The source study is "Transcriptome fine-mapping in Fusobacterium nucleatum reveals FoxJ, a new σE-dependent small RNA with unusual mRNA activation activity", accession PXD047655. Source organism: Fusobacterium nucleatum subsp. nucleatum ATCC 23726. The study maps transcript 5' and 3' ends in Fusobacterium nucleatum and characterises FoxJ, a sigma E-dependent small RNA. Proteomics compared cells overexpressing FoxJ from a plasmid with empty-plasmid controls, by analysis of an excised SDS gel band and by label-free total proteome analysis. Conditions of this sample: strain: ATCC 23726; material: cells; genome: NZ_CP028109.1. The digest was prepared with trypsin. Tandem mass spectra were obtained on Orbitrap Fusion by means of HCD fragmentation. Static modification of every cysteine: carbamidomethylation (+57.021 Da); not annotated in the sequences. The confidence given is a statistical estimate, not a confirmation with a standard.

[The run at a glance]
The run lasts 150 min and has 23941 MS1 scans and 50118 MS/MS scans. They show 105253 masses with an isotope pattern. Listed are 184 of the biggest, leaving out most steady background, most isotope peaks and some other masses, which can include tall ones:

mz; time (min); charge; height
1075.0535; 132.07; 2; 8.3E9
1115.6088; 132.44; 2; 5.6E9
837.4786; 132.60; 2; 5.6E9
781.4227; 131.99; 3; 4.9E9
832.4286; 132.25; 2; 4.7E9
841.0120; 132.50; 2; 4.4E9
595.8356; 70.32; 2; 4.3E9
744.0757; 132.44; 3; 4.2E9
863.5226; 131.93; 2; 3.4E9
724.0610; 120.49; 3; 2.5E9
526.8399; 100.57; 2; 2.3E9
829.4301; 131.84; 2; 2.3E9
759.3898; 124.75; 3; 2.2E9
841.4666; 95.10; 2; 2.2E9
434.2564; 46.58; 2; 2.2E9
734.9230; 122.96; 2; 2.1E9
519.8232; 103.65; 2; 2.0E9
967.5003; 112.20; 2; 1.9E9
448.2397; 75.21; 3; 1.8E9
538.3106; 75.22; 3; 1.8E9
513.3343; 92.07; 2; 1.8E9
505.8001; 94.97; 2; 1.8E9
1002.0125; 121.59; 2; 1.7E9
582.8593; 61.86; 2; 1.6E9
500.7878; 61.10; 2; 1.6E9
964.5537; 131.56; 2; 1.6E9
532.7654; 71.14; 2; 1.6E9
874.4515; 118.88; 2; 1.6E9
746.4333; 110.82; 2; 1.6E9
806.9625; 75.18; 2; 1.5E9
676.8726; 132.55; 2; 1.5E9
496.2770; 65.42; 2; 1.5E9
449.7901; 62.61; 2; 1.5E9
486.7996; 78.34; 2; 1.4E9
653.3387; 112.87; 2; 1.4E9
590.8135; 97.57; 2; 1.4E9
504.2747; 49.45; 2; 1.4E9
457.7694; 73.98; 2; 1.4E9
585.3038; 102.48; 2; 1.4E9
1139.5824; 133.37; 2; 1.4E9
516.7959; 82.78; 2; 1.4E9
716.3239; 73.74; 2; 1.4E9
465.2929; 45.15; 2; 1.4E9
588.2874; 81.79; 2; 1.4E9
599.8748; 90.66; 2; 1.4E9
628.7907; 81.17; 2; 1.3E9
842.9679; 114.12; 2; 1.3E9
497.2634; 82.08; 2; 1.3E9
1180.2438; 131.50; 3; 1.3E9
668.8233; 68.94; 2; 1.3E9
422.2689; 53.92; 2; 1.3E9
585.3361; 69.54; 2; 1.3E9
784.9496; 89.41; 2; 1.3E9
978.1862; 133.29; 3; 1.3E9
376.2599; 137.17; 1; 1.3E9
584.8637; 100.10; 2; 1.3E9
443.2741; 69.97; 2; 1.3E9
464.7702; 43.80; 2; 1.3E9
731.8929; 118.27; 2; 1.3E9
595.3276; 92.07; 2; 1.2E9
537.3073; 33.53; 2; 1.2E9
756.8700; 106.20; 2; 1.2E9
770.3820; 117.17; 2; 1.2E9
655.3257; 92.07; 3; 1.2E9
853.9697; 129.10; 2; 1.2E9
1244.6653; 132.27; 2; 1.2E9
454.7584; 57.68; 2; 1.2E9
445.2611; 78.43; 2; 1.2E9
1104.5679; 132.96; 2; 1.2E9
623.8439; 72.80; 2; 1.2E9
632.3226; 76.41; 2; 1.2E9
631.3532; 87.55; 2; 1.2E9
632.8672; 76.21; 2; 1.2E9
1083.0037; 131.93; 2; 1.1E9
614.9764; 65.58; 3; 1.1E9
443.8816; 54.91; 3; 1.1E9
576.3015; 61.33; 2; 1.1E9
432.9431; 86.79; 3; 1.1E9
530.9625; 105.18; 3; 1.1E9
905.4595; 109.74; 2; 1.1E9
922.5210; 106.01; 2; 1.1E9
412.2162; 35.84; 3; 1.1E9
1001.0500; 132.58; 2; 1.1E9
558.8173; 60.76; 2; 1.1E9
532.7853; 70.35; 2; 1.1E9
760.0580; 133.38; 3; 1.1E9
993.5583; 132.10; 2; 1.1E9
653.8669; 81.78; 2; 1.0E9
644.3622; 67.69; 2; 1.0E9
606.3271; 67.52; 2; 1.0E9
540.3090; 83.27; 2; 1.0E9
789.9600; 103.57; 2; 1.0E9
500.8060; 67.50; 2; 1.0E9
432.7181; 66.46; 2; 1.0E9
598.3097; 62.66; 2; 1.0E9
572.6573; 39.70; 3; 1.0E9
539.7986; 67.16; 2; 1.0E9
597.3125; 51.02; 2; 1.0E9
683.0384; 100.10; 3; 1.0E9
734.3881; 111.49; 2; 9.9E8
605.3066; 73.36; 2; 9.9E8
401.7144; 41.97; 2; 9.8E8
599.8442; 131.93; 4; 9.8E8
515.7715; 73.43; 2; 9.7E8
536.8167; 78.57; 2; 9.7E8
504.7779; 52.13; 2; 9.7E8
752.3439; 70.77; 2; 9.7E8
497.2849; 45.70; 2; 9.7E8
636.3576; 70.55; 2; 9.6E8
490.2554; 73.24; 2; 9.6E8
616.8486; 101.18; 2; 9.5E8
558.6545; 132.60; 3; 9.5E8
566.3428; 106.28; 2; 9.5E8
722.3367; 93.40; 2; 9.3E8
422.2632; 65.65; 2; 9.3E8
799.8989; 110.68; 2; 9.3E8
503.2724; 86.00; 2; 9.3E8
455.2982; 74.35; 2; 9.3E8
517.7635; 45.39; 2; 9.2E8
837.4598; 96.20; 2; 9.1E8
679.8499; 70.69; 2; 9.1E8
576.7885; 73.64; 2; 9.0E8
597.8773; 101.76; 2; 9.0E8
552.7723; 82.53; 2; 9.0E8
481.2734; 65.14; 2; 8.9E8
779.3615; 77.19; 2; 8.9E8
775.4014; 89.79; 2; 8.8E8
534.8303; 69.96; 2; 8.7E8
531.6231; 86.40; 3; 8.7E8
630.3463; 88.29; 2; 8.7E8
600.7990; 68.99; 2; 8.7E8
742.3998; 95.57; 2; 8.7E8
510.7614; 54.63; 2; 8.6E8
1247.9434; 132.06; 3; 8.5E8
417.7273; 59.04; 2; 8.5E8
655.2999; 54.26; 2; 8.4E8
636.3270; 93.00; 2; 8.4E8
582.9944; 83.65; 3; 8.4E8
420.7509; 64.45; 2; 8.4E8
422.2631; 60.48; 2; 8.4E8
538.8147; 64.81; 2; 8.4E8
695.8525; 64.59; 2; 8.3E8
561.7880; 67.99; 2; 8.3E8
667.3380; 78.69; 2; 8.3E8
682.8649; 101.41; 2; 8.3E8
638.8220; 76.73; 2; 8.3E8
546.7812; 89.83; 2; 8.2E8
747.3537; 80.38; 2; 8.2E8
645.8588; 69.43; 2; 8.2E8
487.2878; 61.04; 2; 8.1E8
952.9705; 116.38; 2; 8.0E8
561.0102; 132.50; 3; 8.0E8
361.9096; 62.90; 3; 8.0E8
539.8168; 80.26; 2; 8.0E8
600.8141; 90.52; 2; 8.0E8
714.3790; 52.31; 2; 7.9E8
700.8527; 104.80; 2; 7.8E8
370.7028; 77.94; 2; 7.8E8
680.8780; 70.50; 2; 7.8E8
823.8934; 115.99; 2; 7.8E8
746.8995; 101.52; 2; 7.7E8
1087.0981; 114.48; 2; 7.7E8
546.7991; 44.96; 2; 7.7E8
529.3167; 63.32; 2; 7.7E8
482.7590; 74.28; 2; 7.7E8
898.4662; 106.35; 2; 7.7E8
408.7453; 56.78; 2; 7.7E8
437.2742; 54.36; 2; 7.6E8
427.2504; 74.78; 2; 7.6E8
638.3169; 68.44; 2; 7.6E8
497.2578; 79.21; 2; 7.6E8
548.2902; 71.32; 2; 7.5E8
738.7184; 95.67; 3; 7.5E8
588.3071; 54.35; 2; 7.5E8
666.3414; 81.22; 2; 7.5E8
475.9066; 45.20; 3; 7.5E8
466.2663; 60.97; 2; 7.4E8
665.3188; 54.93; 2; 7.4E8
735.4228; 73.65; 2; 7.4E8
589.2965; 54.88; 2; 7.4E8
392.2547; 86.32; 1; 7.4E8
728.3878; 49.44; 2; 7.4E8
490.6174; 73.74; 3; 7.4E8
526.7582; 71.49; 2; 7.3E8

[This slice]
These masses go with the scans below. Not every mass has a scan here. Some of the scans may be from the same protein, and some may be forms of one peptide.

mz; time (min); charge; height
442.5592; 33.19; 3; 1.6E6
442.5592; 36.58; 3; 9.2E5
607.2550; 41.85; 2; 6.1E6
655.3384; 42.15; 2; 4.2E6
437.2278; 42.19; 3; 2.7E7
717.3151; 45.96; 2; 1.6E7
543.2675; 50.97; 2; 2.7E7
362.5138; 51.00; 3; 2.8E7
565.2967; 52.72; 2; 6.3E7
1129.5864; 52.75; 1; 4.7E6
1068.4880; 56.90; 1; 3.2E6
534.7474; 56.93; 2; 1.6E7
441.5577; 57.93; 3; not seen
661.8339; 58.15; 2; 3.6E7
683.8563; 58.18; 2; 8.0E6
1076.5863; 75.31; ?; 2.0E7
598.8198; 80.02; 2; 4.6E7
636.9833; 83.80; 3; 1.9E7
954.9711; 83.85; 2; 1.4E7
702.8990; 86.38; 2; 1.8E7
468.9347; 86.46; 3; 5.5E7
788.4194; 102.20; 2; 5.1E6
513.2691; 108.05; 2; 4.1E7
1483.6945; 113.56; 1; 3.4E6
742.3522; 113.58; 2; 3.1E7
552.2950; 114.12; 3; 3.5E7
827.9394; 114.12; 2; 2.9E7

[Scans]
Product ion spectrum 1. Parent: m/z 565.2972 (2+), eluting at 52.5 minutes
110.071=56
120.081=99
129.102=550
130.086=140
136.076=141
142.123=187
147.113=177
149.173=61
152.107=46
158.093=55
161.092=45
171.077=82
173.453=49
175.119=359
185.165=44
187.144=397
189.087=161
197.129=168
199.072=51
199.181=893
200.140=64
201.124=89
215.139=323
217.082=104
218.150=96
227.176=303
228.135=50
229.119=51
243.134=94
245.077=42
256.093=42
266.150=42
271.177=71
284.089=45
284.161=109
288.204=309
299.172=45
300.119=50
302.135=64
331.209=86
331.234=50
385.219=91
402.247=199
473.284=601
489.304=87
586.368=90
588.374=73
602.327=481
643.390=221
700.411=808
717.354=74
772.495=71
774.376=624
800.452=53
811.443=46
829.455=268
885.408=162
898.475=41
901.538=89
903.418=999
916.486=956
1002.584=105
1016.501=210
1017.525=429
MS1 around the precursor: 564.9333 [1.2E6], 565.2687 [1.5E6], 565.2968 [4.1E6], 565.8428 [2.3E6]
Top hit: ILEGDEANIR
Confidence: 99%
Source protein: Pyruvate, phosphate dikinase (ppdK, D5RDT8)
Peak identities:
| m/z | ion |
|---|---|
| 903.42 | y8 |
| 199.18 | a2 |
| 774.38 | y7 |
| 473.28 | y4 |
| 602.33 | y5 |
| 175.12 | y1 |
| 215.14 | internal LE-CO |
| 288.20 | y2 |
| 227.18 | b2 |
| 1016.50 | y9 |
| 402.25 | y3 |
| 885.41 | y8-H2O |
| 217.08 | internal DE-CO |
| 243.13 | internal LE |
| 385.22 | y3-NH3 |
| 717.35 | y6 |
| 271.18 | y2-NH3 |
| 200.14 | internal NI-CO |
| 158.09 | y1-NH3 |
| 228.14 | internal NI |
| 299.17 | internal ANI |
| 245.08 | internal DE |

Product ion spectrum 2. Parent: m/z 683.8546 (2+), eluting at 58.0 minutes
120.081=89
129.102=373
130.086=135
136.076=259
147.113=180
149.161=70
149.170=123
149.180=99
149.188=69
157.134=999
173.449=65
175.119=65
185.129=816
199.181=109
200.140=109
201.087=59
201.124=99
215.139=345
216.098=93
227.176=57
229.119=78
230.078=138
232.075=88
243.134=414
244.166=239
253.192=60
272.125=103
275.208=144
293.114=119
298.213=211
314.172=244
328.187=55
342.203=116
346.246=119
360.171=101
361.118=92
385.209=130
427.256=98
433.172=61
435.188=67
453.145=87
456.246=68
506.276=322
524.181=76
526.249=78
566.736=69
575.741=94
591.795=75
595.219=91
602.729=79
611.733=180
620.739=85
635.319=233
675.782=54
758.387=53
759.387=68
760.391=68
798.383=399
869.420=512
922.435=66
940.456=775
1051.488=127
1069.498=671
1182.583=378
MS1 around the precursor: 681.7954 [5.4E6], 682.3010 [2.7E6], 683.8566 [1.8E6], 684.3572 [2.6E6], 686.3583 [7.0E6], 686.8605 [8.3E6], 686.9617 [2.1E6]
Top hit: AIIEAAYECAKK
Confidence: 99%
Source protein: Pyruvate, phosphate dikinase (ppdK, D5RDT8)
Peak identities:
| m/z | ion |
|---|---|
| 157.13 | a2 |
| 185.13 | b2 |
| 940.46 | y8 |
| 1069.50 | y9 |
| 869.42 | y7 |
| 243.13 | internal IE |
| 798.38 | y6 |
| 1182.58 | y10 |
| 129.10 | y1-H2O |
| 215.14 | internal IE-CO |
| 506.28 | y4 |
| 136.08 | immonium Y |
| 314.17 | internal IEA |
| 635.32 | y5 |
| 298.21 | b3 |
| 147.11 | y1 |
| 275.21 | y2 |
| 130.09 | y1-NH3 |
| 385.21 | internal IEAA |
| 1051.49 | y9-H2O |
| 346.25 | y3 |
| 293.11 | internal YE |
| 200.14 | internal AK |
| 199.18 | internal II-CO |
| 272.13 | internal EAA |
| 360.17 | internal CAK |
| 427.26 | b4 |
| 361.12 | internal ECA |
| 232.08 | internal CA |
| 453.15 | internal YEC |
| 526.25 | y9-H2O^2 |
| 524.18 | internal AYEC |
| 591.80 | y10^2 |
| 435.19 | internal EAAY |
| 201.09 | internal EA |
| 227.18 | internal II |

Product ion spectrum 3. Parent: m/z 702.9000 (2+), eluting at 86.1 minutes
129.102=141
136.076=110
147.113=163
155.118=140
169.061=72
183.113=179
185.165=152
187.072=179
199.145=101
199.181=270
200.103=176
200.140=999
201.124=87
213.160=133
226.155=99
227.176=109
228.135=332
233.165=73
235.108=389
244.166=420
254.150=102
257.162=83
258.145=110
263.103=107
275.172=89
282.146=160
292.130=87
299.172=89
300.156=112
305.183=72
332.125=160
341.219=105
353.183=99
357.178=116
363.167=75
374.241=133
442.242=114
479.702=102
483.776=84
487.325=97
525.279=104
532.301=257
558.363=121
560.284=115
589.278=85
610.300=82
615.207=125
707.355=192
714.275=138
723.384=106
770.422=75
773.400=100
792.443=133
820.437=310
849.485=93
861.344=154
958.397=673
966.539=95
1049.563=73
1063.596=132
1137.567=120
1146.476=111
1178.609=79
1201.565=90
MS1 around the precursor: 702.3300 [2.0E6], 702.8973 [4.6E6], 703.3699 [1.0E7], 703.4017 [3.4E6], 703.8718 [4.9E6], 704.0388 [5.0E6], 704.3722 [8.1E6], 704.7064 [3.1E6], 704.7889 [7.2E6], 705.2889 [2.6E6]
Top hit: LLDPPVHEFLPK
Confidence: 99%
Source protein: Pyruvate, phosphate dikinase (ppdK, D5RDT8)
Peak identities:
| m/z | ion |
|---|---|
| 244.17 | y2 |
| 199.18 | a2 |
| 532.30 | y9^2 |
| 147.11 | y1 |
| 129.10 | y1-H2O |
| 1063.60 | y9 |
| 442.24 | b8-H2O^2 |
| 227.18 | b2 |
| 226.16 | y2-H2O |
| 966.54 | y8 |
| 483.78 | y8^2 |
| 770.42 | y6 |
Another precursor seems to contribute: NIEAEYQALVQK, 2+, precursor 703.37. Ions: b2 228.14, y2 275.17, b3 357.18, y3 374.24, y4 487.33, y5 558.36, y7 849.49, y9 1049.56, y10 1178.61

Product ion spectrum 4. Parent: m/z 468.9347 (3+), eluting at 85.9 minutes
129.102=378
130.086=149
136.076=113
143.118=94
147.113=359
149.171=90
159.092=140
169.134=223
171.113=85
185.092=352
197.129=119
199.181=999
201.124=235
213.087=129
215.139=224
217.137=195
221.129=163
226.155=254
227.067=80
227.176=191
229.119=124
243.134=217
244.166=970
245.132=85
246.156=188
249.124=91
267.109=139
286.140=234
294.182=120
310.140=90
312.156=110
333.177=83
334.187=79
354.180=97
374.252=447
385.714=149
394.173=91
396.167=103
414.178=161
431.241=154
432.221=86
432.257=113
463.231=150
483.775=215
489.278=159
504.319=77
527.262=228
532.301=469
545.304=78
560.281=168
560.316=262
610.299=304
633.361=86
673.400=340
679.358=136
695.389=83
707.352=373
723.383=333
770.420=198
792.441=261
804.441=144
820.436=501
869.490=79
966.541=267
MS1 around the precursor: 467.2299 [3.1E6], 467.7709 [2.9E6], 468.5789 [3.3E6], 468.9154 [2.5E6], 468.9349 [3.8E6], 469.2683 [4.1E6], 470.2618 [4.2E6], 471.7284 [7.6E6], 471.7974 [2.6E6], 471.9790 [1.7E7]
The same neutral mass as scan 3, in a different charge state and at about the same time. The peaks in common include scan 3's b2, y1, y2, y6, y8, y8^2 and y9^2.
Top hit: LLDPPVHEFLPK
Confidence: 99%
Source protein: Pyruvate, phosphate dikinase (ppdK, D5RDT8)
Peak identities:
| m/z | ion |
|---|---|
| 199.18 | a2 |
| 244.17 | y2 |
| 532.30 | y9^2 |
| 129.10 | y1-H2O |
| 707.35 | internal PPVHEF |
| 147.11 | y1 |
| 723.38 | internal PVHEFL |
| 610.30 | internal PVHEF |
| 966.54 | y8 |
| 226.16 | y2-H2O |
| 527.26 | internal HEFL |
| 483.78 | y8^2 |
| 770.42 | y6 |
| 227.18 | b2 |
| 560.28 | internal PPVHE |
| 414.18 | internal HEF |
| 431.24 | y11^3 |
| 463.23 | internal PVHE |
| 130.09 | y1-NH3 |
| 385.71 | y6^2 |
| 294.18 | internal PPV |
| 396.17 | internal HEF-H2O |
| 310.14 | internal DPP |
| 633.36 | y5 |
| 869.49 | y7 |
| 334.19 | internal PVH |
| 504.32 | y4 |
Another precursor seems to contribute: EDIELMLADARK, 3+, precursor 468.58. Ions: y3 374.25, y4 489.28, y5 560.32, y6 673.40, y7 804.44

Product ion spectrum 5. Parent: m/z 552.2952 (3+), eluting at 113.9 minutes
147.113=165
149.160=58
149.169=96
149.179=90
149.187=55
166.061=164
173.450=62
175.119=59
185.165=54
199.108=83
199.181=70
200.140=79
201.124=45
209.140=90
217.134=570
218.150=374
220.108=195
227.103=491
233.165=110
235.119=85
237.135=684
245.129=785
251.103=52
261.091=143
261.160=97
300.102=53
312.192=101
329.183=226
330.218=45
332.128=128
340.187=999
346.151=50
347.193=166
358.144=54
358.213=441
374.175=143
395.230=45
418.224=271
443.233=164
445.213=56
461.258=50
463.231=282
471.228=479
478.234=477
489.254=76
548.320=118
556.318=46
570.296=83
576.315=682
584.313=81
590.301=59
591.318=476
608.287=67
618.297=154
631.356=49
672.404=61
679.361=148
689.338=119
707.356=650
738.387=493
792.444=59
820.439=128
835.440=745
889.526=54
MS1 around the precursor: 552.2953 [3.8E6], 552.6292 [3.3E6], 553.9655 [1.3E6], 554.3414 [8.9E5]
Top hit: VHPEIMIPFIMEAK
Confidence: 99%
Source protein: Pyruvate, phosphate dikinase (ppdK, D5RDT8)
Peak identities:
| m/z | ion |
|---|---|
| 340.19 | internal PEI |
| 245.13 | internal PF |
| 835.44 | y7 |
| 237.14 | b2 |
| 576.32 | b5 |
| 707.36 | b6 |
| 217.13 | internal PF-CO |
| 738.39 | y6 |
| 227.10 | internal PE |
| 471.23 | internal PEIM |
| 478.23 | y4 |
| 591.32 | y5 |
| 358.21 | internal IPF |
| 218.15 | y2 |
| 463.23 | b4 |
| 418.22 | y7^2 |
| 329.18 | y3-H2O |
| 347.19 | y3 |
| 147.11 | y1 |
| 618.30 | internal PFIME |
| 679.36 | a6 |
| 261.09 | internal ME |
| 374.18 | internal EIM |
| 332.13 | internal MEA |
| 820.44 | b7 |
| 689.34 | internal PFIMEA |
| 548.32 | a5 |
| 233.17 | internal FI-CO |
| 261.16 | internal FI |
| 209.14 | a2 |
| 235.12 | internal HP |
| 199.11 | internal PE-CO |
| 584.31 | internal PEIMI |
| 200.14 | y2-H2O |
| 489.25 | internal MIPF |
| 792.44 | a7 |
| 445.21 | internal IMEA |
| 201.12 | y2-NH3 |

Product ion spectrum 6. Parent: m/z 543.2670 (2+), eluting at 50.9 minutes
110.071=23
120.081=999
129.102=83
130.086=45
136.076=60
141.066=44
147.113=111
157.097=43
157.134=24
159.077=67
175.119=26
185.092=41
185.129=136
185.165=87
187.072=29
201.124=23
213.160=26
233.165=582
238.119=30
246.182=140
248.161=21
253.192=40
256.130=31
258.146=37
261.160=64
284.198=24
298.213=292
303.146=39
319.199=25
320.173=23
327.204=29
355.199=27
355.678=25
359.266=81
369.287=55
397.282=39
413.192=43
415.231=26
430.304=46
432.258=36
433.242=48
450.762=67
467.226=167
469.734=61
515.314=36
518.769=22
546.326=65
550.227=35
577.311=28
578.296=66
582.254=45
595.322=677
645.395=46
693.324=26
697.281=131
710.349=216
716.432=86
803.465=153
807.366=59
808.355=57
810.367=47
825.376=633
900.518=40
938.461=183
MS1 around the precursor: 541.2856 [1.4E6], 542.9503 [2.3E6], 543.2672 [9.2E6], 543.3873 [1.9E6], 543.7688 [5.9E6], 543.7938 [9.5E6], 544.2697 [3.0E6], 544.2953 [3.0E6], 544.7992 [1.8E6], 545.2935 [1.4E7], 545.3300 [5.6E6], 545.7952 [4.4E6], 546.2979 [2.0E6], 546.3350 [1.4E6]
Top hit: FLDDYREK
Confidence: 99%
Source protein: Pyruvate, phosphate dikinase (ppdK, D5RDT8)
Peak identities:
| m/z | ion |
|---|---|
| 120.08 | immonium F |
| 595.32 | y4 |
| 825.38 | y6 |
| 233.17 | a2 |
| 710.35 | y5 |
| 938.46 | y7 |
| 147.11 | y1 |
| 129.10 | y1-H2O |
| 578.30 | y4-NH3 |
| 261.16 | b2 |
| 469.73 | y7^2 |
| 136.08 | immonium Y |
| 807.37 | y6-H2O |
| 808.36 | y6-NH3 |
| 130.09 | y1-NH3 |
| 413.19 | y6^2 |
| 258.15 | y2-H2O |
| 432.26 | y3 |
| 550.23 | internal DDYR |
| 577.31 | y4-H2O |
| 693.32 | y5-NH3 |
| 415.23 | y3-NH3 |
| 355.68 | y5^2 |
| 320.17 | internal YR |

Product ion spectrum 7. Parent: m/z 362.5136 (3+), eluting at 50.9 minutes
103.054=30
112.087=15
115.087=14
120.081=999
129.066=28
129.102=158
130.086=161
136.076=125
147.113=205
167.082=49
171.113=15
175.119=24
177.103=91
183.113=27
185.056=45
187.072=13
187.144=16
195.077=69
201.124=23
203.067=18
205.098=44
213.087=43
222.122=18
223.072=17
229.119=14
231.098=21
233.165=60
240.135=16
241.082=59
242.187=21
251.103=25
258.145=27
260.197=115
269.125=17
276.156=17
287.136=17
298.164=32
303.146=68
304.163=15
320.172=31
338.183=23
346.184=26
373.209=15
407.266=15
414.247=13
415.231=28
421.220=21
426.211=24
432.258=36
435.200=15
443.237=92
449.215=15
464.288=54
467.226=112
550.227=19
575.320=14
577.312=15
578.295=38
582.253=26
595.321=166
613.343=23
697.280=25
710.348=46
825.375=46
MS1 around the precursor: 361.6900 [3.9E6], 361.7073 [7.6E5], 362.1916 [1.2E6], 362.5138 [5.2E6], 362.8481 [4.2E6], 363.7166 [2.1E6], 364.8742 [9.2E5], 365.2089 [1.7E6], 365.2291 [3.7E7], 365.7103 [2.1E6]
Same neutral mass as scan 6, in a different charge state and at about the same time. The peaks in common include scan 6's y1, y3, y4, y5 and y6.
Top hit: FLDDYREK
Confidence: 99%
Source protein: Pyruvate, phosphate dikinase (ppdK, D5RDT8)
Peak identities:
| m/z | ion |
|---|---|
| 120.08 | immonium F |
| 147.11 | y1 |
| 595.32 | y4 |
| 130.09 | y1-NH3 |
| 129.10 | y1-H2O |
| 136.08 | immonium Y |
| 233.17 | a2 |
| 825.38 | y6 |
| 710.35 | y5 |
| 578.30 | y4-NH3 |
| 432.26 | y3 |
| 298.16 | y4^2 |
| 320.17 | internal YR |
| 415.23 | y3-NH3 |
| 258.15 | y2-H2O |
| 201.12 | internal LD-CO |
| 550.23 | internal DDYR |
| 276.16 | y2 |
| 112.09 | immonium R-NH3 |
| 577.31 | y4-H2O |
| 435.20 | internal DYR |
| 449.22 | internal YRE |
| 229.12 | internal LD |
| 414.25 | y3-H2O |

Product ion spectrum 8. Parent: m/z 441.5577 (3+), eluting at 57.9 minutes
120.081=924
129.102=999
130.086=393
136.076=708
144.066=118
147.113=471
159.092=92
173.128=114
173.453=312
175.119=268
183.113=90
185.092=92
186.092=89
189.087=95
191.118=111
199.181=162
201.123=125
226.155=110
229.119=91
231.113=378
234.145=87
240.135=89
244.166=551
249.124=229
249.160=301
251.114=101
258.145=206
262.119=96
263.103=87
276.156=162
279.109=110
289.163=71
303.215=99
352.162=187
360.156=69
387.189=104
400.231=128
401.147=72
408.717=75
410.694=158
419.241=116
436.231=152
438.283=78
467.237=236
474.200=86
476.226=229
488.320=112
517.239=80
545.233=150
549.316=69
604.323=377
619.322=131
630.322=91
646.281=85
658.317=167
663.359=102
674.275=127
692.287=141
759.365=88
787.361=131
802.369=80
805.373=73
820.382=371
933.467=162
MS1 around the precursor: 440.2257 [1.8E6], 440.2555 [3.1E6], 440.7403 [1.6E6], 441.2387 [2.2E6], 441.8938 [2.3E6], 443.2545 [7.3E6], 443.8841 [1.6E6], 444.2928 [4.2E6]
Top hit: EFILSDRGEEK
Confidence: 90%
Source protein: Pyruvate, phosphate dikinase (ppdK, D5RDT8)
Peak identities:
| m/z | ion |
|---|---|
| 129.10 | y1-H2O |
| 120.08 | immonium F |
| 147.11 | y1 |
| 130.09 | y1-NH3 |
| 820.38 | y7 |
| 467.24 | y8^2 |
| 249.12 | a2 |
| 258.15 | y2-H2O |
| 933.47 | y8 |
| 276.16 | y2 |
| 410.69 | y7^2 |
| 387.19 | y3-H2O |
| 802.37 | y7-H2O |

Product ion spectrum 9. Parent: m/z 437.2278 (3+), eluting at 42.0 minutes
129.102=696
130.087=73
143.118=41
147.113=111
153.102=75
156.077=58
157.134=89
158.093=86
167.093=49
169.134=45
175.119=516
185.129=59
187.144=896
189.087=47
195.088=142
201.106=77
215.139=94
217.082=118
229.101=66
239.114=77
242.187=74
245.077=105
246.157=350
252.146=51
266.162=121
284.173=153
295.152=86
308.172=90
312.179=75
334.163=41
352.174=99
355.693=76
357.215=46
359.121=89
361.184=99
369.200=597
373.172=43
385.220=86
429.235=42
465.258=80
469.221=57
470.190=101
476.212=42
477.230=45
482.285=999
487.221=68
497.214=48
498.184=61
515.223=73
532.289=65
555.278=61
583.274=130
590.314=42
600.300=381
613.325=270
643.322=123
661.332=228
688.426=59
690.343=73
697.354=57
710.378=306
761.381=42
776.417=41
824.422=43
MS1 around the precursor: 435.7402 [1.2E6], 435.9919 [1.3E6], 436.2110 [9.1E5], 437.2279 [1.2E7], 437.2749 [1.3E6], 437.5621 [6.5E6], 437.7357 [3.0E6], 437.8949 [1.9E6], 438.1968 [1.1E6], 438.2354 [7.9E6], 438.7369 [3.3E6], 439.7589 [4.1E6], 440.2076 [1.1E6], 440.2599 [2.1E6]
Top hit: LKDENPMLGHR
Confidence: 98%
Source protein: Pyruvate, phosphate dikinase (ppdK, D5RDT8)
Peak identities:
| m/z | ion |
|---|---|
| 482.29 | y4 |
| 369.20 | y3 |
| 175.12 | y1 |
| 600.30 | b5 |
| 710.38 | y6 |
| 613.33 | y5 |
| 195.09 | internal GH |
| 583.27 | b5-NH3 |
| 217.08 | internal DE-CO |
| 245.08 | internal DE |
| 352.17 | y3-NH3 |
| 308.17 | internal LGH |
| 359.12 | internal DEN |
| 158.09 | y1-NH3 |
| 295.15 | y2-NH3 |
| 465.26 | y4-NH3 |
| 201.11 | internal PM-CO |
| 355.69 | y6^2 |
| 312.18 | y2 |
| 242.19 | b2 |
| 229.10 | internal PM |
| 697.35 | b6 |
| 167.09 | internal GH-CO |
| 357.22 | b3 |
| 824.42 | y7 |
| 373.17 | internal KDE |

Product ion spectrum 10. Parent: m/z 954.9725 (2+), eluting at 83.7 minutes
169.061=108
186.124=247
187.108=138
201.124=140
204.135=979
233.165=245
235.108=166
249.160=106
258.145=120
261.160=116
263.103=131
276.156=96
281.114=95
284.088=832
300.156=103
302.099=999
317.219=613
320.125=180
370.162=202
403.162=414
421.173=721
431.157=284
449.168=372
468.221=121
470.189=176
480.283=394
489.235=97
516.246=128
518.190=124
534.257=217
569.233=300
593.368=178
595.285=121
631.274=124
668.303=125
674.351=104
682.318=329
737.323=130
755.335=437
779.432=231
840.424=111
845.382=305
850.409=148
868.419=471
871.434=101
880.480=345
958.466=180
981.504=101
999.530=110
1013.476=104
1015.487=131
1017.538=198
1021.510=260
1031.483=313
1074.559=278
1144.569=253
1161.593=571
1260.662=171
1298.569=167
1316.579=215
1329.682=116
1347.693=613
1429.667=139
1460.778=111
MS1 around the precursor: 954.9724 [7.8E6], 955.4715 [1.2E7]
Top hit: EGDFISVSGHTGEIYLGK
Confidence: 99%
Source protein: Pyruvate, phosphate dikinase (ppdK, D5RDT8)
Peak identities:
| m/z | ion |
|---|---|
| 302.10 | b3 |
| 204.14 | y2 |
| 284.09 | b3-H2O |
| 421.17 | a4 |
| 1347.69 | y13 |
| 317.22 | y3 |
| 1161.59 | y11 |
| 480.28 | y4 |
| 449.17 | b4 |
| 880.48 | y8 |
| 431.16 | b4-H2O |
| 1074.56 | y10 |
| 1144.57 | y11-NH3 |
| 186.12 | y2-H2O |
| 233.17 | internal FI-CO |
| 779.43 | y7 |
| 1316.58 | b13 |
| 1017.54 | y9 |
| 320.13 | internal GDF |
| 593.37 | y5 |
| 1260.66 | y12 |
| 1298.57 | b13-H2O |
| 235.11 | internal DF-CO |
| 201.12 | internal IS |
| 1429.67 | b14 |
| 187.11 | y2-NH3 |
| 263.10 | internal DF |
| 631.27 | b6-H2O |
| 261.16 | internal FI |
| 1329.68 | y13-H2O |
| 1460.78 | y14 |
| 999.53 | y9-H2O |
| 169.06 | b2-H2O |
| 674.35 | y13^2 |
| 300.16 | internal GEI |

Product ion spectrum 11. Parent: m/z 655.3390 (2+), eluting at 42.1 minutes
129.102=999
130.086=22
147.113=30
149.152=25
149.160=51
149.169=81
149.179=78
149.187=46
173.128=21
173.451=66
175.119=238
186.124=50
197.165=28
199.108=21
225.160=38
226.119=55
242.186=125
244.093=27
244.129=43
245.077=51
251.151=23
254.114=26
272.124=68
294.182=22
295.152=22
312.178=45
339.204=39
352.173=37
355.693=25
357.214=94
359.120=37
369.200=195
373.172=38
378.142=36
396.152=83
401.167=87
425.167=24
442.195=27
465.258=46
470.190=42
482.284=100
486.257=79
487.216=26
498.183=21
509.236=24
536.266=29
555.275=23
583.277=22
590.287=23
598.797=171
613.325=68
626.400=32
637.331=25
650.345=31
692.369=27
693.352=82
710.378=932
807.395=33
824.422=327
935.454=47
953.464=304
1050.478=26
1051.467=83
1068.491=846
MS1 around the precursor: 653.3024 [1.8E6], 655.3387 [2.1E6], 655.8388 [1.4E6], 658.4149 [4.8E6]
Same neutral mass as scan 9, at another charge and at about the same time. Shared peaks include that scan's y1, y2, y3, y4, y5, y6, y6^2 and y7.
Top hit: LKDENPMLGHR
Confidence: 99%
Source protein: Pyruvate, phosphate dikinase (ppdK, D5RDT8)
Peak identities:
| m/z | ion |
|---|---|
| 710.38 | y6 |
| 1068.49 | y9 |
| 824.42 | y7 |
| 953.46 | y8 |
| 175.12 | y1 |
| 369.20 | y3 |
| 598.80 | y10^2 |
| 242.19 | b2 |
| 482.28 | y4 |
| 357.21 | b3 |
| 1051.47 | y9-NH3 |
| 693.35 | y6-NH3 |
| 486.26 | b4 |
| 613.33 | y5 |
| 245.08 | internal DE |
| 935.45 | y8-H2O |
| 465.26 | y4-NH3 |
| 312.18 | y2 |
| 244.13 | internal KD |
| 339.20 | b3-H2O |
| 225.16 | b2-NH3 |
| 373.17 | internal KDE |
| 352.17 | y3-NH3 |
| 359.12 | internal DEN |
| 807.40 | y7-NH3 |
| 536.27 | internal PMLGH |
| 244.09 | internal EN |
| 1050.48 | y9-H2O |
| 487.22 | internal KDEN |
| 355.69 | y6^2 |
| 590.29 | y10-NH3^2 |
| 295.15 | y2-NH3 |
| 583.28 | b5-NH3 |

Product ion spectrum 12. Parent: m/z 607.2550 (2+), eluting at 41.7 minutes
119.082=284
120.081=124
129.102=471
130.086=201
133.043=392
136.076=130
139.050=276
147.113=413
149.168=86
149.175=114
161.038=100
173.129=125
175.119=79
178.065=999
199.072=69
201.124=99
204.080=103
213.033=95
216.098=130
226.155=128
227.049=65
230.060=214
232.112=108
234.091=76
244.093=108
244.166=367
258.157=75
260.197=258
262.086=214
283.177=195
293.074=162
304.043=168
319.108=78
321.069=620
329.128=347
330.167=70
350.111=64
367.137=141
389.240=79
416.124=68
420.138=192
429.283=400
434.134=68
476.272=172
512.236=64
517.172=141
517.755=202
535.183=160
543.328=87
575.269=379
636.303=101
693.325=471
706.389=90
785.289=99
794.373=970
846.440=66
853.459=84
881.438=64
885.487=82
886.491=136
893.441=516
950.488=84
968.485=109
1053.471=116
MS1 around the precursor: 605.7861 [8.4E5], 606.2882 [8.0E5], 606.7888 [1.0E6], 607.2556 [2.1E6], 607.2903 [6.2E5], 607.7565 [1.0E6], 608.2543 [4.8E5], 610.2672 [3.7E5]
Top hit: CCVTGCSEIK
Confidence: 99%
Source protein: Pyruvate, phosphate dikinase (ppdK, D5RDT8)
Peak identities:
| m/z | ion |
|---|---|
| 794.37 | y7 |
| 321.07 | b2 |
| 893.44 | y8 |
| 129.10 | y1-H2O |
| 693.33 | y6 |
| 147.11 | y1 |
| 133.04 | a1 |
| 260.20 | y2 |
| 130.09 | y1-NH3 |
| 420.14 | b3 |
| 476.27 | y4 |
| 293.07 | a2 |
| 1053.47 | y9 |
| 636.30 | y5 |
| 389.24 | y3 |
| 319.11 | internal TGC |
| 330.17 | internal SEI |
| 434.13 | internal GCSE |
Another precursor seems to contribute: NEDFYNGPKK, 2+, precursor 606.29. Ions: b2 244.09, y4 429.28, y5 543.33, y6 706.39, y7 853.46, y8 968.49

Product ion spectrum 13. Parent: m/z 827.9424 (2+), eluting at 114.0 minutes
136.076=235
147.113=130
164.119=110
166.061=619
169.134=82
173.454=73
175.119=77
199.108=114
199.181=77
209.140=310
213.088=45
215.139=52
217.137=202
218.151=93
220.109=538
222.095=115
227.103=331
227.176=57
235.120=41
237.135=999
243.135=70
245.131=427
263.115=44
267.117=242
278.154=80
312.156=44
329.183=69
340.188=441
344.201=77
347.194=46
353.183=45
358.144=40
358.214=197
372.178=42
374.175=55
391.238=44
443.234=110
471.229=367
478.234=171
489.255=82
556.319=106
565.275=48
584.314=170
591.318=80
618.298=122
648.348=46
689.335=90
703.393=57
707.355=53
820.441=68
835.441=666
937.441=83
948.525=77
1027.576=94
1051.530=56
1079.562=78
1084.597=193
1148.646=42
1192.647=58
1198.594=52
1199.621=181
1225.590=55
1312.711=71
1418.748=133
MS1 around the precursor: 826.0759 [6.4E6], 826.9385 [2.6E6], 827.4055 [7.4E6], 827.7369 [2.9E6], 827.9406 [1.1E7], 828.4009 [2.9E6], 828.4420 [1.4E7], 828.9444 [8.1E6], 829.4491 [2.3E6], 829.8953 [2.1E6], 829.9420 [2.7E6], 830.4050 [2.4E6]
The same neutral mass as scan 5, at another charge and at about the same time. Recurring here: that scan's b6, b7, y1, y2, y3, y4, y5 and y7.
Top hit: VHPEIMIPFIMEAK
Confidence: 99%
Source protein: Pyruvate, phosphate dikinase (ppdK, D5RDT8)
Peak identities:
| m/z | ion |
|---|---|
| 237.14 | b2 |
| 835.44 | y7 |
| 340.19 | internal PEI |
| 471.23 | internal PEIM |
| 209.14 | a2 |
| 358.21 | internal IMI |
| 478.23 | y4 |
| 584.31 | internal PEIMI |
| 1418.75 | y12 |
| 147.11 | y1 |
| 618.30 | internal PFIME |
| 218.15 | y2 |
| 689.34 | internal PFIMEA |
| 489.26 | internal MIPF |
| 591.32 | y5 |
| 1079.56 | y9 |
| 948.53 | y8 |
| 329.18 | y3-H2O |
| 820.44 | b7 |
| 1192.65 | y10 |
| 374.18 | internal EIM |
| 707.36 | b6 |
| 347.19 | y3 |

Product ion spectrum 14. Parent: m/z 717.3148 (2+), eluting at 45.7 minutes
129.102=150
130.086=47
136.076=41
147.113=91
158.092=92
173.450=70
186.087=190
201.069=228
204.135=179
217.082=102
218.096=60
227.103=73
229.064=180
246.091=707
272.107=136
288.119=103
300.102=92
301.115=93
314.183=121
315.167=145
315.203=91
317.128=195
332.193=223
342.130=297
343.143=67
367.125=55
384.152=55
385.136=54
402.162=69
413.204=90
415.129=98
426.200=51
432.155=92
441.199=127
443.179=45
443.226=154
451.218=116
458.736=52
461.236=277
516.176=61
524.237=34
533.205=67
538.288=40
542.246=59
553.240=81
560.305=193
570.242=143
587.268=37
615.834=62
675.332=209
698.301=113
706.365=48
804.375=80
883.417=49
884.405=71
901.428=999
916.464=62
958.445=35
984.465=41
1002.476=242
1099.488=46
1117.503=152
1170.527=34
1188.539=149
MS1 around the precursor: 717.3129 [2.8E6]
Top hit: MNADTPEDVEQGK
Confidence: 99%
Source protein: Pyruvate, phosphate dikinase (ppdK, D5RDT8)
Peak identities:
| m/z | ion |
|---|---|
| 901.43 | y8 |
| 246.09 | b2 |
| 342.13 | internal PED |
| 461.24 | y4 |
| 1002.48 | y9 |
| 332.19 | y3 |
| 675.33 | y6 |
| 317.13 | b3 |
| 560.31 | y5 |
| 186.09 | internal NA |
| 229.06 | b2-NH3 |
| 204.14 | y2 |
| 443.23 | y4-H2O |
| 1117.50 | y10 |
| 129.10 | y1-H2O |
| 1188.54 | y11 |
| 315.17 | y3-NH3 |
| 570.24 | internal PEDVE |
| 441.20 | internal PEDV |
| 314.18 | y3-H2O |
| 451.22 | y8^2 |
| 698.30 | internal PEDVEQ |
| 288.12 | internal ADT |
| 217.08 | internal DT |
| 415.13 | b4-NH3 |
| 301.12 | internal NAD |
| 158.09 | internal NA-CO |
| 300.10 | b3-NH3 |
| 432.16 | b4 |
| 147.11 | y1 |
| 804.38 | y7 |
| 227.10 | internal PE |
| 884.41 | y8-NH3 |
| 402.16 | internal NADT |
| 533.21 | b5 |
| 516.18 | b5-NH3 |
| 218.10 | a2 |
| 883.42 | y8-H2O |
| 130.09 | y1-NH3 |
| 1099.49 | y10-H2O |
| 443.18 | internal DTPE |
| 984.47 | y9-H2O |
| 1170.53 | y11-H2O |

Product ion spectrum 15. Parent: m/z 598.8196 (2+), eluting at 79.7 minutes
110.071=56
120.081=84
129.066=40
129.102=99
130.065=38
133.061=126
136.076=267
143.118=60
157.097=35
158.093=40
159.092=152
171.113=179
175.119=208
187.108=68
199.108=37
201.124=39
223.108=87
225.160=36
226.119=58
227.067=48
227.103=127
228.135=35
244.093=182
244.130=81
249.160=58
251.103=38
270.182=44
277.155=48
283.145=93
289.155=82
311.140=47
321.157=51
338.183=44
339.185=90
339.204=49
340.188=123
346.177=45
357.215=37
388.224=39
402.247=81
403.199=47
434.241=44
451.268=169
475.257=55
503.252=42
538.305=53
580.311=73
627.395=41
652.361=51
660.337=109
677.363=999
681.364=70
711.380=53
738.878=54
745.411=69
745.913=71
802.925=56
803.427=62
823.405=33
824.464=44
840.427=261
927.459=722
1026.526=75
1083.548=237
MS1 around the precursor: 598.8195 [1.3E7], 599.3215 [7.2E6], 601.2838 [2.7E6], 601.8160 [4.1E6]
Top hit: LGVSYPELYR
Confidence: 99%
Source protein: Pyruvate, phosphate dikinase (ppdK, D5RDT8)
Peak identities:
| m/z | ion |
|---|---|
| 677.36 | y5 |
| 927.46 | y7 |
| 136.08 | immonium Y |
| 840.43 | y6 |
| 1083.55 | y9 |
| 175.12 | y1 |
| 171.11 | b2 |
| 451.27 | y3 |
| 227.10 | internal PE |
| 340.19 | internal PEL |
| 660.34 | y5-NH3 |
| 129.10 | internal GV-CO |
| 339.19 | y5^2 |
| 223.11 | internal SY-CO |
| 244.13 | internal GVS |
| 1026.53 | y8 |
| 580.31 | y4 |
| 187.11 | internal VS |
| 143.12 | a2 |
| 226.12 | internal GVS-H2O |
| 249.16 | internal LY-CO |
| 321.16 | y2-NH3 |
| 339.20 | b4-H2O |
| 277.16 | internal LY |
| 338.18 | y2 |
| 434.24 | y3-NH3 |
| 270.18 | b3 |
| 503.25 | internal YPEL |
| 158.09 | y1-NH3 |
| 251.10 | internal SY |
| 357.22 | b4 |
| 199.11 | internal PE-CO |
| 157.10 | internal GV |
| 823.41 | y6-NH3 |

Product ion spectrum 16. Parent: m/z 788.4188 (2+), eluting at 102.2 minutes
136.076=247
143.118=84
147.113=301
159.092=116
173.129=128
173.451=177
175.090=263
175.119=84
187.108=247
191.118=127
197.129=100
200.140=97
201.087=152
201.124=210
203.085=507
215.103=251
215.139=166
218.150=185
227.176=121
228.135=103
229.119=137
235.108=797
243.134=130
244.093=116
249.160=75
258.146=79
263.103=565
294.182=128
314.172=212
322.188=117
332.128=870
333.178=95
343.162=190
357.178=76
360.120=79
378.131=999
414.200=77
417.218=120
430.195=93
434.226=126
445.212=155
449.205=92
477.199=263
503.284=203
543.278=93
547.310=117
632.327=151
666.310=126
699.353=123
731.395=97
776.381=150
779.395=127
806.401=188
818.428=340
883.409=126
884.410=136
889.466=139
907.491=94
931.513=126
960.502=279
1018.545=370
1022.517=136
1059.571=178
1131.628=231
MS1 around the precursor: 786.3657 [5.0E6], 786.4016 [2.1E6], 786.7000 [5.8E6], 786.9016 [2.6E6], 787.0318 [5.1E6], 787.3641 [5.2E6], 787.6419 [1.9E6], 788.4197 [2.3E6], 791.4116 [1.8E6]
Top hit: MAEILSISVENIEK
Confidence: 99%
Source protein: Pyruvate, phosphate dikinase (ppdK, D5RDT8)
Peak identities:
| m/z | ion |
|---|---|
| 332.13 | b3 |
| 203.09 | b2 |
| 1018.55 | y9 |
| 818.43 | y7 |
| 147.11 | y1 |
| 175.09 | a2 |
| 1131.63 | y10 |
| 314.17 | internal AEI |
| 503.28 | y4 |
| 343.16 | internal VEN |
| 445.21 | b4 |
| 632.33 | y5 |
| 931.51 | y8 |
| 417.22 | a4 |
| 731.40 | y6 |
| 430.20 | internal SVEN |
| 258.15 | y2-H2O |
| 357.18 | internal ENI |

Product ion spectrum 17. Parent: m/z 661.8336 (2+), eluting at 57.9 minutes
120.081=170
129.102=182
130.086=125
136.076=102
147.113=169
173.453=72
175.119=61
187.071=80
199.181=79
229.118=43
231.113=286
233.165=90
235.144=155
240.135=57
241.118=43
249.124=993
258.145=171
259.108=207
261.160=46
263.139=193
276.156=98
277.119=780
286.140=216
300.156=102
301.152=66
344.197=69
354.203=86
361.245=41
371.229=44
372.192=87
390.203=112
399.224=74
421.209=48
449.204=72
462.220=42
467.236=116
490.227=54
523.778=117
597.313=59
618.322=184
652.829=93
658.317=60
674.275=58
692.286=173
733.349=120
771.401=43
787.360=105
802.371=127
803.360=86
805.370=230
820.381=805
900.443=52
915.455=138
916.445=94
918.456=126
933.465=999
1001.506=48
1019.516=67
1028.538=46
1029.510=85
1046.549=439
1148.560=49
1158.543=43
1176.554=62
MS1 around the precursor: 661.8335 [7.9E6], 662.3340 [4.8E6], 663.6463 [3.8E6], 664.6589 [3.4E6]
Same neutral mass as scan 8, at another charge and at about the same time. The peaks in common include scan 8's y1, y2, y7, y8 and y8^2.
Top hit: EFILSDRGEEK
Confidence: 99%
Source protein: Pyruvate, phosphate dikinase (ppdK, D5RDT8)
Peak identities:
| m/z | ion |
|---|---|
| 933.47 | y8 |
| 249.12 | a2 |
| 820.38 | y7 |
| 277.12 | b2 |
| 1046.55 | y9 |
| 259.11 | b2-H2O |
| 618.32 | y5 |
| 129.10 | y1-H2O |
| 258.15 | y2-H2O |
| 120.08 | immonium F |
| 147.11 | y1 |
| 915.46 | y8-H2O |
| 802.37 | y7-H2O |
| 130.09 | y1-NH3 |
| 733.35 | y6 |
| 523.78 | y9^2 |
| 467.24 | y8^2 |
| 390.20 | b3 |
| 276.16 | y2 |
| 916.45 | y8-NH3 |
| 652.83 | precursor-H2O^2 |
| 233.17 | internal FI-CO |
| 372.19 | b3-H2O |
| 803.36 | y7-NH3 |
| 1029.51 | b9-H2O |
| 187.07 | internal GE |
| 301.15 | y5-NH3^2 |
| 1176.55 | b10 |
| 597.31 | y10^2 |
| 1148.56 | a10 |
| 1028.54 | y9-H2O |
| 261.16 | internal FI |
| 1158.54 | b10-H2O |
| 462.22 | y4 |

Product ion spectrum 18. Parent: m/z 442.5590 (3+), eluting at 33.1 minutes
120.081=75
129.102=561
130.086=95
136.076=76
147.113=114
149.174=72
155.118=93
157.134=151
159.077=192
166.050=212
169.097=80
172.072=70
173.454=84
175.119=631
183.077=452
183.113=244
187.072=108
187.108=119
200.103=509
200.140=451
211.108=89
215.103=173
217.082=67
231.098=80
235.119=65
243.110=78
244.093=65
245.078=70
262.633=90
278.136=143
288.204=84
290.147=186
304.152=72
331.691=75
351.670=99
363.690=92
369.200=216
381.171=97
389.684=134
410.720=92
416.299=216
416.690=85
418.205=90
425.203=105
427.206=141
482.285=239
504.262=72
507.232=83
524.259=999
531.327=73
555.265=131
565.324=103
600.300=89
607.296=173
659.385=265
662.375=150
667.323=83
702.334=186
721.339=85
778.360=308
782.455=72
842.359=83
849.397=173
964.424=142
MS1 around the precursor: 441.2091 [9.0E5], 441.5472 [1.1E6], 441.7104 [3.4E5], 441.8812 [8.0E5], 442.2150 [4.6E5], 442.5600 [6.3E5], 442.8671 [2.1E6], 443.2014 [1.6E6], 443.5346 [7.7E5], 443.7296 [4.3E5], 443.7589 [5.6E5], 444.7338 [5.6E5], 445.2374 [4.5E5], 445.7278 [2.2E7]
Against scan 11, this peptide measures about 15.99 Da heavier. The peaks in common include scan 11's y1, y3 and y4. Moved by the same mass, divided by the ion's charge: scan 11's y6^2 to 363.69.
Top hit: LKDENPM(+15.99)LGHR
Confidence: 90%
Source protein: Pyruvate, phosphate dikinase (ppdK, D5RDT8)
Peak identities:
| m/z | ion |
|---|---|
| 175.12 | y1 |
| 482.29 | y4 |
| 369.20 | y3 |
| 662.38 | y6-CH4SO |
| 565.32 | y5-CH4SO |
| 363.69 | y6^2 |
| 600.30 | b5 |
| 331.69 | y6-CH4SO^2 |
| 235.12 | b4-NH3^2 |

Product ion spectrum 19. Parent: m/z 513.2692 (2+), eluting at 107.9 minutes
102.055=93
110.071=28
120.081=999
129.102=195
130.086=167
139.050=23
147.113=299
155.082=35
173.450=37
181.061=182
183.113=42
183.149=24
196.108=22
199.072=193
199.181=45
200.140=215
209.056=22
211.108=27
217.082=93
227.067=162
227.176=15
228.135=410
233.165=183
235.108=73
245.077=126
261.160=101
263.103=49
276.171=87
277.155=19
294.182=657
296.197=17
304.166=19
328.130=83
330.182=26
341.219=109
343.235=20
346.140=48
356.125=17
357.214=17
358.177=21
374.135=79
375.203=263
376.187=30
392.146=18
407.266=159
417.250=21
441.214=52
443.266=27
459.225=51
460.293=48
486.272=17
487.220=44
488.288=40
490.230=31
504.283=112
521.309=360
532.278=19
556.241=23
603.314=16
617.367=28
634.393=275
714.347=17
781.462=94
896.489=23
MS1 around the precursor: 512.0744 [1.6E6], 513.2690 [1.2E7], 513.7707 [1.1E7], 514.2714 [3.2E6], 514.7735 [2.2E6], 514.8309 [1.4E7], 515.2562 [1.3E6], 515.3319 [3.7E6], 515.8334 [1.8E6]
Top hit: EDFLNIFK
Confidence: 99%
Source protein: Pyruvate, phosphate dikinase (ppdK, D5RDT8)
Peak identities:
| m/z | ion |
|---|---|
| 120.08 | immonium F |
| 294.18 | y2 |
| 228.14 | internal LN |
| 521.31 | y4 |
| 147.11 | y1 |
| 634.39 | y5 |
| 375.20 | internal FLN |
| 200.14 | internal LN-CO |
| 129.10 | y1-H2O |
| 130.09 | y1-NH3 |
| 227.07 | b2-H2O |
| 407.27 | y3 |
| 245.08 | b2 |
| 504.28 | y4-NH3 |
| 341.22 | internal LNI |
| 261.16 | y4^2 |
| 781.46 | y6 |
| 217.08 | a2 |
| 102.06 | a1 |
| 276.17 | y2-H2O |
| 374.14 | b3-H2O |
| 235.11 | internal DF-CO |
| 263.10 | internal DF |
| 487.22 | b4-H2O |
| 488.29 | internal FLNI |
| 490.23 | internal DFLN |
| 376.19 | internal DFL |
| 617.37 | y5-NH3 |
| 896.49 | y7 |
| 277.16 | y2-NH3 |
| 392.15 | b3 |
| 714.35 | b6-H2O |

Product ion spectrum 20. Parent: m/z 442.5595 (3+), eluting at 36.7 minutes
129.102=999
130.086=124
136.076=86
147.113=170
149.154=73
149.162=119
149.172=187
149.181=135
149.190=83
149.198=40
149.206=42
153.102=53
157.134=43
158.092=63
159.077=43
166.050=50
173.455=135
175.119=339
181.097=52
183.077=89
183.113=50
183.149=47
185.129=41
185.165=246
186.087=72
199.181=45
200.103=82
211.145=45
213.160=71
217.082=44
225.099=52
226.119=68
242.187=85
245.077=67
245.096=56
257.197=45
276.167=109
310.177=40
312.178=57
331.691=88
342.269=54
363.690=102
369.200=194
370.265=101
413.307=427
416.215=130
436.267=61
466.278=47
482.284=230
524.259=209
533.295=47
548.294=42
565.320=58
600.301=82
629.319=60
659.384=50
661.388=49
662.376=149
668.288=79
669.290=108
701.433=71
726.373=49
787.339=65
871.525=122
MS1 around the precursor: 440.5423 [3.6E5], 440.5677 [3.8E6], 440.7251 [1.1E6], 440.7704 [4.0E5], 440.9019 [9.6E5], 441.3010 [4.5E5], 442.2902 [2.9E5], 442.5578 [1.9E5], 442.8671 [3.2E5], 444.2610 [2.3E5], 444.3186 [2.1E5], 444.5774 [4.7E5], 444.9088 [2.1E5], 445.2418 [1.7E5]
The same precursor as scan 18, but 4 min later. The peaks in common include scan 18's b5, y1, y3, y4 and y6^2.
Top hit: LKDENPM(+15.99)LGHR
Confidence: 99%
Source protein: Pyruvate, phosphate dikinase (ppdK, D5RDT8)
Peak identities:
| m/z | ion |
|---|---|
| 175.12 | y1 |
| 482.28 | y4 |
| 369.20 | y3 |
| 662.38 | y6-CH4SO |
| 363.69 | y6^2 |
| 331.69 | y6-CH4SO^2 |
| 242.19 | b2 |
| 600.30 | b5 |
| 158.09 | y1-NH3 |
| 629.32 | y5 |
| 565.32 | y5-CH4SO |
| 312.18 | y2 |
| 726.37 | y6 |

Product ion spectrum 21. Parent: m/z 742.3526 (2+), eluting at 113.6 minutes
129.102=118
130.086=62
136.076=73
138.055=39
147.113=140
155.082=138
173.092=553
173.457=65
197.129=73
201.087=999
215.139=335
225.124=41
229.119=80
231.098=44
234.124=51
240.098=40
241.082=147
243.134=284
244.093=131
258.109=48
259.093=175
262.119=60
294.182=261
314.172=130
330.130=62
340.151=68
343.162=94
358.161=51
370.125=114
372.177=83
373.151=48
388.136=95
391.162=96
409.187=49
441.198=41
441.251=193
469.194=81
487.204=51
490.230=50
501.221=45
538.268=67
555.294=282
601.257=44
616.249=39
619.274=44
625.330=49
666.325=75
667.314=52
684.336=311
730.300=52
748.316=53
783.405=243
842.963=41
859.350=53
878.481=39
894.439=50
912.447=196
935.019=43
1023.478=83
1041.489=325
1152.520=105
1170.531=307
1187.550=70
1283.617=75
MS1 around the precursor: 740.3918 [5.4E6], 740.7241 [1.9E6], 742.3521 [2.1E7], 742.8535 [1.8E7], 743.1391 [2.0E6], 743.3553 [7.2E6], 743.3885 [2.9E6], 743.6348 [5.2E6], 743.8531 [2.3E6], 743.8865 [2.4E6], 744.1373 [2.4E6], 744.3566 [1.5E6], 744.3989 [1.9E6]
Top hit: AEIEEEVENFFK
Confidence: 99%
Source protein: Pyruvate, phosphate dikinase (ppdK, D5RDT8)
Peak identities:
| m/z | ion |
|---|---|
| 201.09 | b2 |
| 173.09 | a2 |
| 215.14 | internal EI-CO |
| 1041.49 | y8 |
| 684.34 | y5 |
| 1170.53 | y9 |
| 243.13 | internal EI |
| 555.29 | y4 |
| 294.18 | y2 |
| 783.41 | y6 |
| 912.45 | y7 |
| 441.25 | y3 |
| 259.09 | internal EE |
| 241.08 | internal EE-H2O |
| 147.11 | y1 |
| 244.09 | internal EN |
| 314.17 | b3 |
| 129.10 | y1-H2O |
| 370.13 | internal EEE-H2O |
| 1152.52 | y9-H2O |
| 391.16 | internal ENF |
| 388.14 | internal EEE |
| 343.16 | internal VEN |
| 372.18 | internal EIE |
| 1023.48 | y8-H2O |
| 229.12 | internal EV |
| 666.33 | y5-H2O |
| 1283.62 | y10 |
| 340.15 | internal EEV-H2O |
| 538.27 | y4-NH3 |
| 130.09 | y1-NH3 |
| 262.12 | internal NF |
| 667.31 | y5-NH3 |
| 234.12 | internal NF-CO |
| 487.20 | internal EEEV |
| 358.16 | internal EEV |
| 894.44 | y7-H2O |
| 490.23 | internal VENF |
| 409.19 | internal NFF |
| 373.15 | internal ENF-H2O |
| 501.22 | internal EIEE |
| 231.10 | internal EE-CO |
| 225.12 | internal EI-H2O |

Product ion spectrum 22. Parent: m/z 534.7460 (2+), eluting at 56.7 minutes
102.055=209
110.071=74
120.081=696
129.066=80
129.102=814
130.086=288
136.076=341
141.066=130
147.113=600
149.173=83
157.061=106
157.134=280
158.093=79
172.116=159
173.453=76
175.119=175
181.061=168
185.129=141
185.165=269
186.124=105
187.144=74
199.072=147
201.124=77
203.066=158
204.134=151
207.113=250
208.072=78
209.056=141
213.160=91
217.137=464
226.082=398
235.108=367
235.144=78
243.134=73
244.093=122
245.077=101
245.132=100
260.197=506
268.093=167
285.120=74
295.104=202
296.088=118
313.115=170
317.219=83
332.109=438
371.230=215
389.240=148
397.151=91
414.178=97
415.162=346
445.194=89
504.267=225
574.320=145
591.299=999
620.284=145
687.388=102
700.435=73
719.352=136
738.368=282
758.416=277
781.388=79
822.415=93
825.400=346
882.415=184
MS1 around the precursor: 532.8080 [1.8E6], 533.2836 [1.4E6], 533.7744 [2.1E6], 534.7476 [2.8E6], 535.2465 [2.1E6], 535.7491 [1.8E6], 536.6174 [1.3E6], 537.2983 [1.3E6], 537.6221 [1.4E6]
Top hit: ENSFSDELK
Confidence: 99%
Source protein: Pyruvate, phosphate dikinase (ppdK, D5RDT8)
Peak identities:
| m/z | ion |
|---|---|
| 591.30 | y5 |
| 129.10 | y1-H2O |
| 120.08 | immonium F |
| 147.11 | y1 |
| 260.20 | y2 |
| 332.11 | internal SDE |
| 226.08 | b2-H2O |
| 825.40 | y7 |
| 130.09 | y1-NH3 |
| 738.37 | y6 |
| 504.27 | y4 |
| 371.23 | y3-H2O |
| 102.06 | a1 |
| 313.12 | b3-H2O |
| 389.24 | y3 |
| 244.09 | b2 |
| 445.19 | internal SDEL |

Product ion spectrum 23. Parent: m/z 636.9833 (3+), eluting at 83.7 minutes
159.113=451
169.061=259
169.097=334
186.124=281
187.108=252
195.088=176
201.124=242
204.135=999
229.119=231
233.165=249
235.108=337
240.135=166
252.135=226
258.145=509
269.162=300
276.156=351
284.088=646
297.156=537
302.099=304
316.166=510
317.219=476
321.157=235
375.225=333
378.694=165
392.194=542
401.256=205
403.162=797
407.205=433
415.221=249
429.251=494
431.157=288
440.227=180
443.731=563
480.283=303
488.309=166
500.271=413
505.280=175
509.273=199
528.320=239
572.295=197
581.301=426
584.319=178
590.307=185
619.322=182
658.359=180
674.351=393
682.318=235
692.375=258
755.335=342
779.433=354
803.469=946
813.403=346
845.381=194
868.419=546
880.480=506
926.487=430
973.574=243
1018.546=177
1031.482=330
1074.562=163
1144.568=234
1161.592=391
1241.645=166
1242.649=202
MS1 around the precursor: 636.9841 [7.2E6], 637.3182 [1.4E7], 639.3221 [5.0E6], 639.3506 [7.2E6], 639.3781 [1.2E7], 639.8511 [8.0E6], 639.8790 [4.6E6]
Same neutral mass as scan 10, at another charge and at about the same time. The peaks in common include scan 10's y2, y3, y4, y7, y8, y10, y11 and y13^2.
Top hit: EGDFISVSGHTGEIYLGK
Confidence: 99%
Source protein: Pyruvate, phosphate dikinase (ppdK, D5RDT8)
Peak identities:
| m/z | ion |
|---|---|
| 204.14 | y2 |
| 284.09 | b3-H2O |
| 880.48 | y8 |
| 317.22 | y3 |
| 159.11 | y3^2 |
| 581.30 | y11^2 |
| 500.27 | y9-H2O^2 |
| 674.35 | y13^2 |
| 1161.59 | y11 |
| 779.43 | y7 |
| 302.10 | b3 |
| 480.28 | y4 |
| 431.16 | b4-H2O |
| 186.12 | y2-H2O |
| 169.06 | b2-H2O |
| 187.11 | y2-NH3 |
| 1144.57 | y11-NH3 |
| 1242.65 | y12-H2O |
| 509.27 | y9^2 |
| 572.30 | y11-H2O^2 |
| 1074.56 | y10 |

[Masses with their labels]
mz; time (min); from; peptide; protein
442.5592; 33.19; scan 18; LKDENPM(+15.99)LGHR; ppdK
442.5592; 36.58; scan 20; LKDENPM(+15.99)LGHR; ppdK
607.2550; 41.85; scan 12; CCVTGCSEIK; ppdK
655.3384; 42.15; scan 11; LKDENPMLGHR; ppdK
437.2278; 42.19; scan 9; LKDENPMLGHR; ppdK
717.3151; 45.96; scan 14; MNADTPEDVEQGK; ppdK
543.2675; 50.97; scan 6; FLDDYREK; ppdK
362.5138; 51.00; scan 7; FLDDYREK; ppdK
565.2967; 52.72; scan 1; ILEGDEANIR; ppdK
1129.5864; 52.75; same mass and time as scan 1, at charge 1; ILEGDEANIR; ppdK
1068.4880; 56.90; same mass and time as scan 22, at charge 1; ENSFSDELK; ppdK
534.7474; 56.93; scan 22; ENSFSDELK; ppdK
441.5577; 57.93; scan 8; EFILSDRGEEK; ppdK
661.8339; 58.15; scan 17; EFILSDRGEEK; ppdK
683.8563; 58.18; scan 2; AIIEAAYECAKK; ppdK
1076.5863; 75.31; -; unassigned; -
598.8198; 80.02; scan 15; LGVSYPELYR; ppdK
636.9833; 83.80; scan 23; EGDFISVSGHTGEIYLGK; ppdK
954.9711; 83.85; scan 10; EGDFISVSGHTGEIYLGK; ppdK
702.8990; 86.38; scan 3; LLDPPVHEFLPK; ppdK
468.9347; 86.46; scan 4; LLDPPVHEFLPK; ppdK
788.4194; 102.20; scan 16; MAEILSISVENIEK; ppdK
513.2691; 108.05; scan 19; EDFLNIFK; ppdK
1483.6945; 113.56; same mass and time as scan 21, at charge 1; AEIEEEVENFFK; ppdK
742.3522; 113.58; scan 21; AEIEEEVENFFK; ppdK
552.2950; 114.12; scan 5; VHPEIMIPFIMEAK; ppdK
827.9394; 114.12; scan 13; VHPEIMIPFIMEAK; ppdK

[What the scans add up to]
- Scans 1, 2, 3, 4, 5, 6, 7, 8, 9, 10, 11, 12, 13, 14, 15, 16, 17, 18, 19, 20, 21, 22 and 23: 15 peptides of Pyruvate, phosphate dikinase (ppdK, D5RDT8). These scans cover residues 443-452, 469-486, 491-499, 515-527, 554-564, 577-606, 614-627, 632-642, 646-655, 660-671, 675-688, 695-706 and 761-768 of its 851 residues.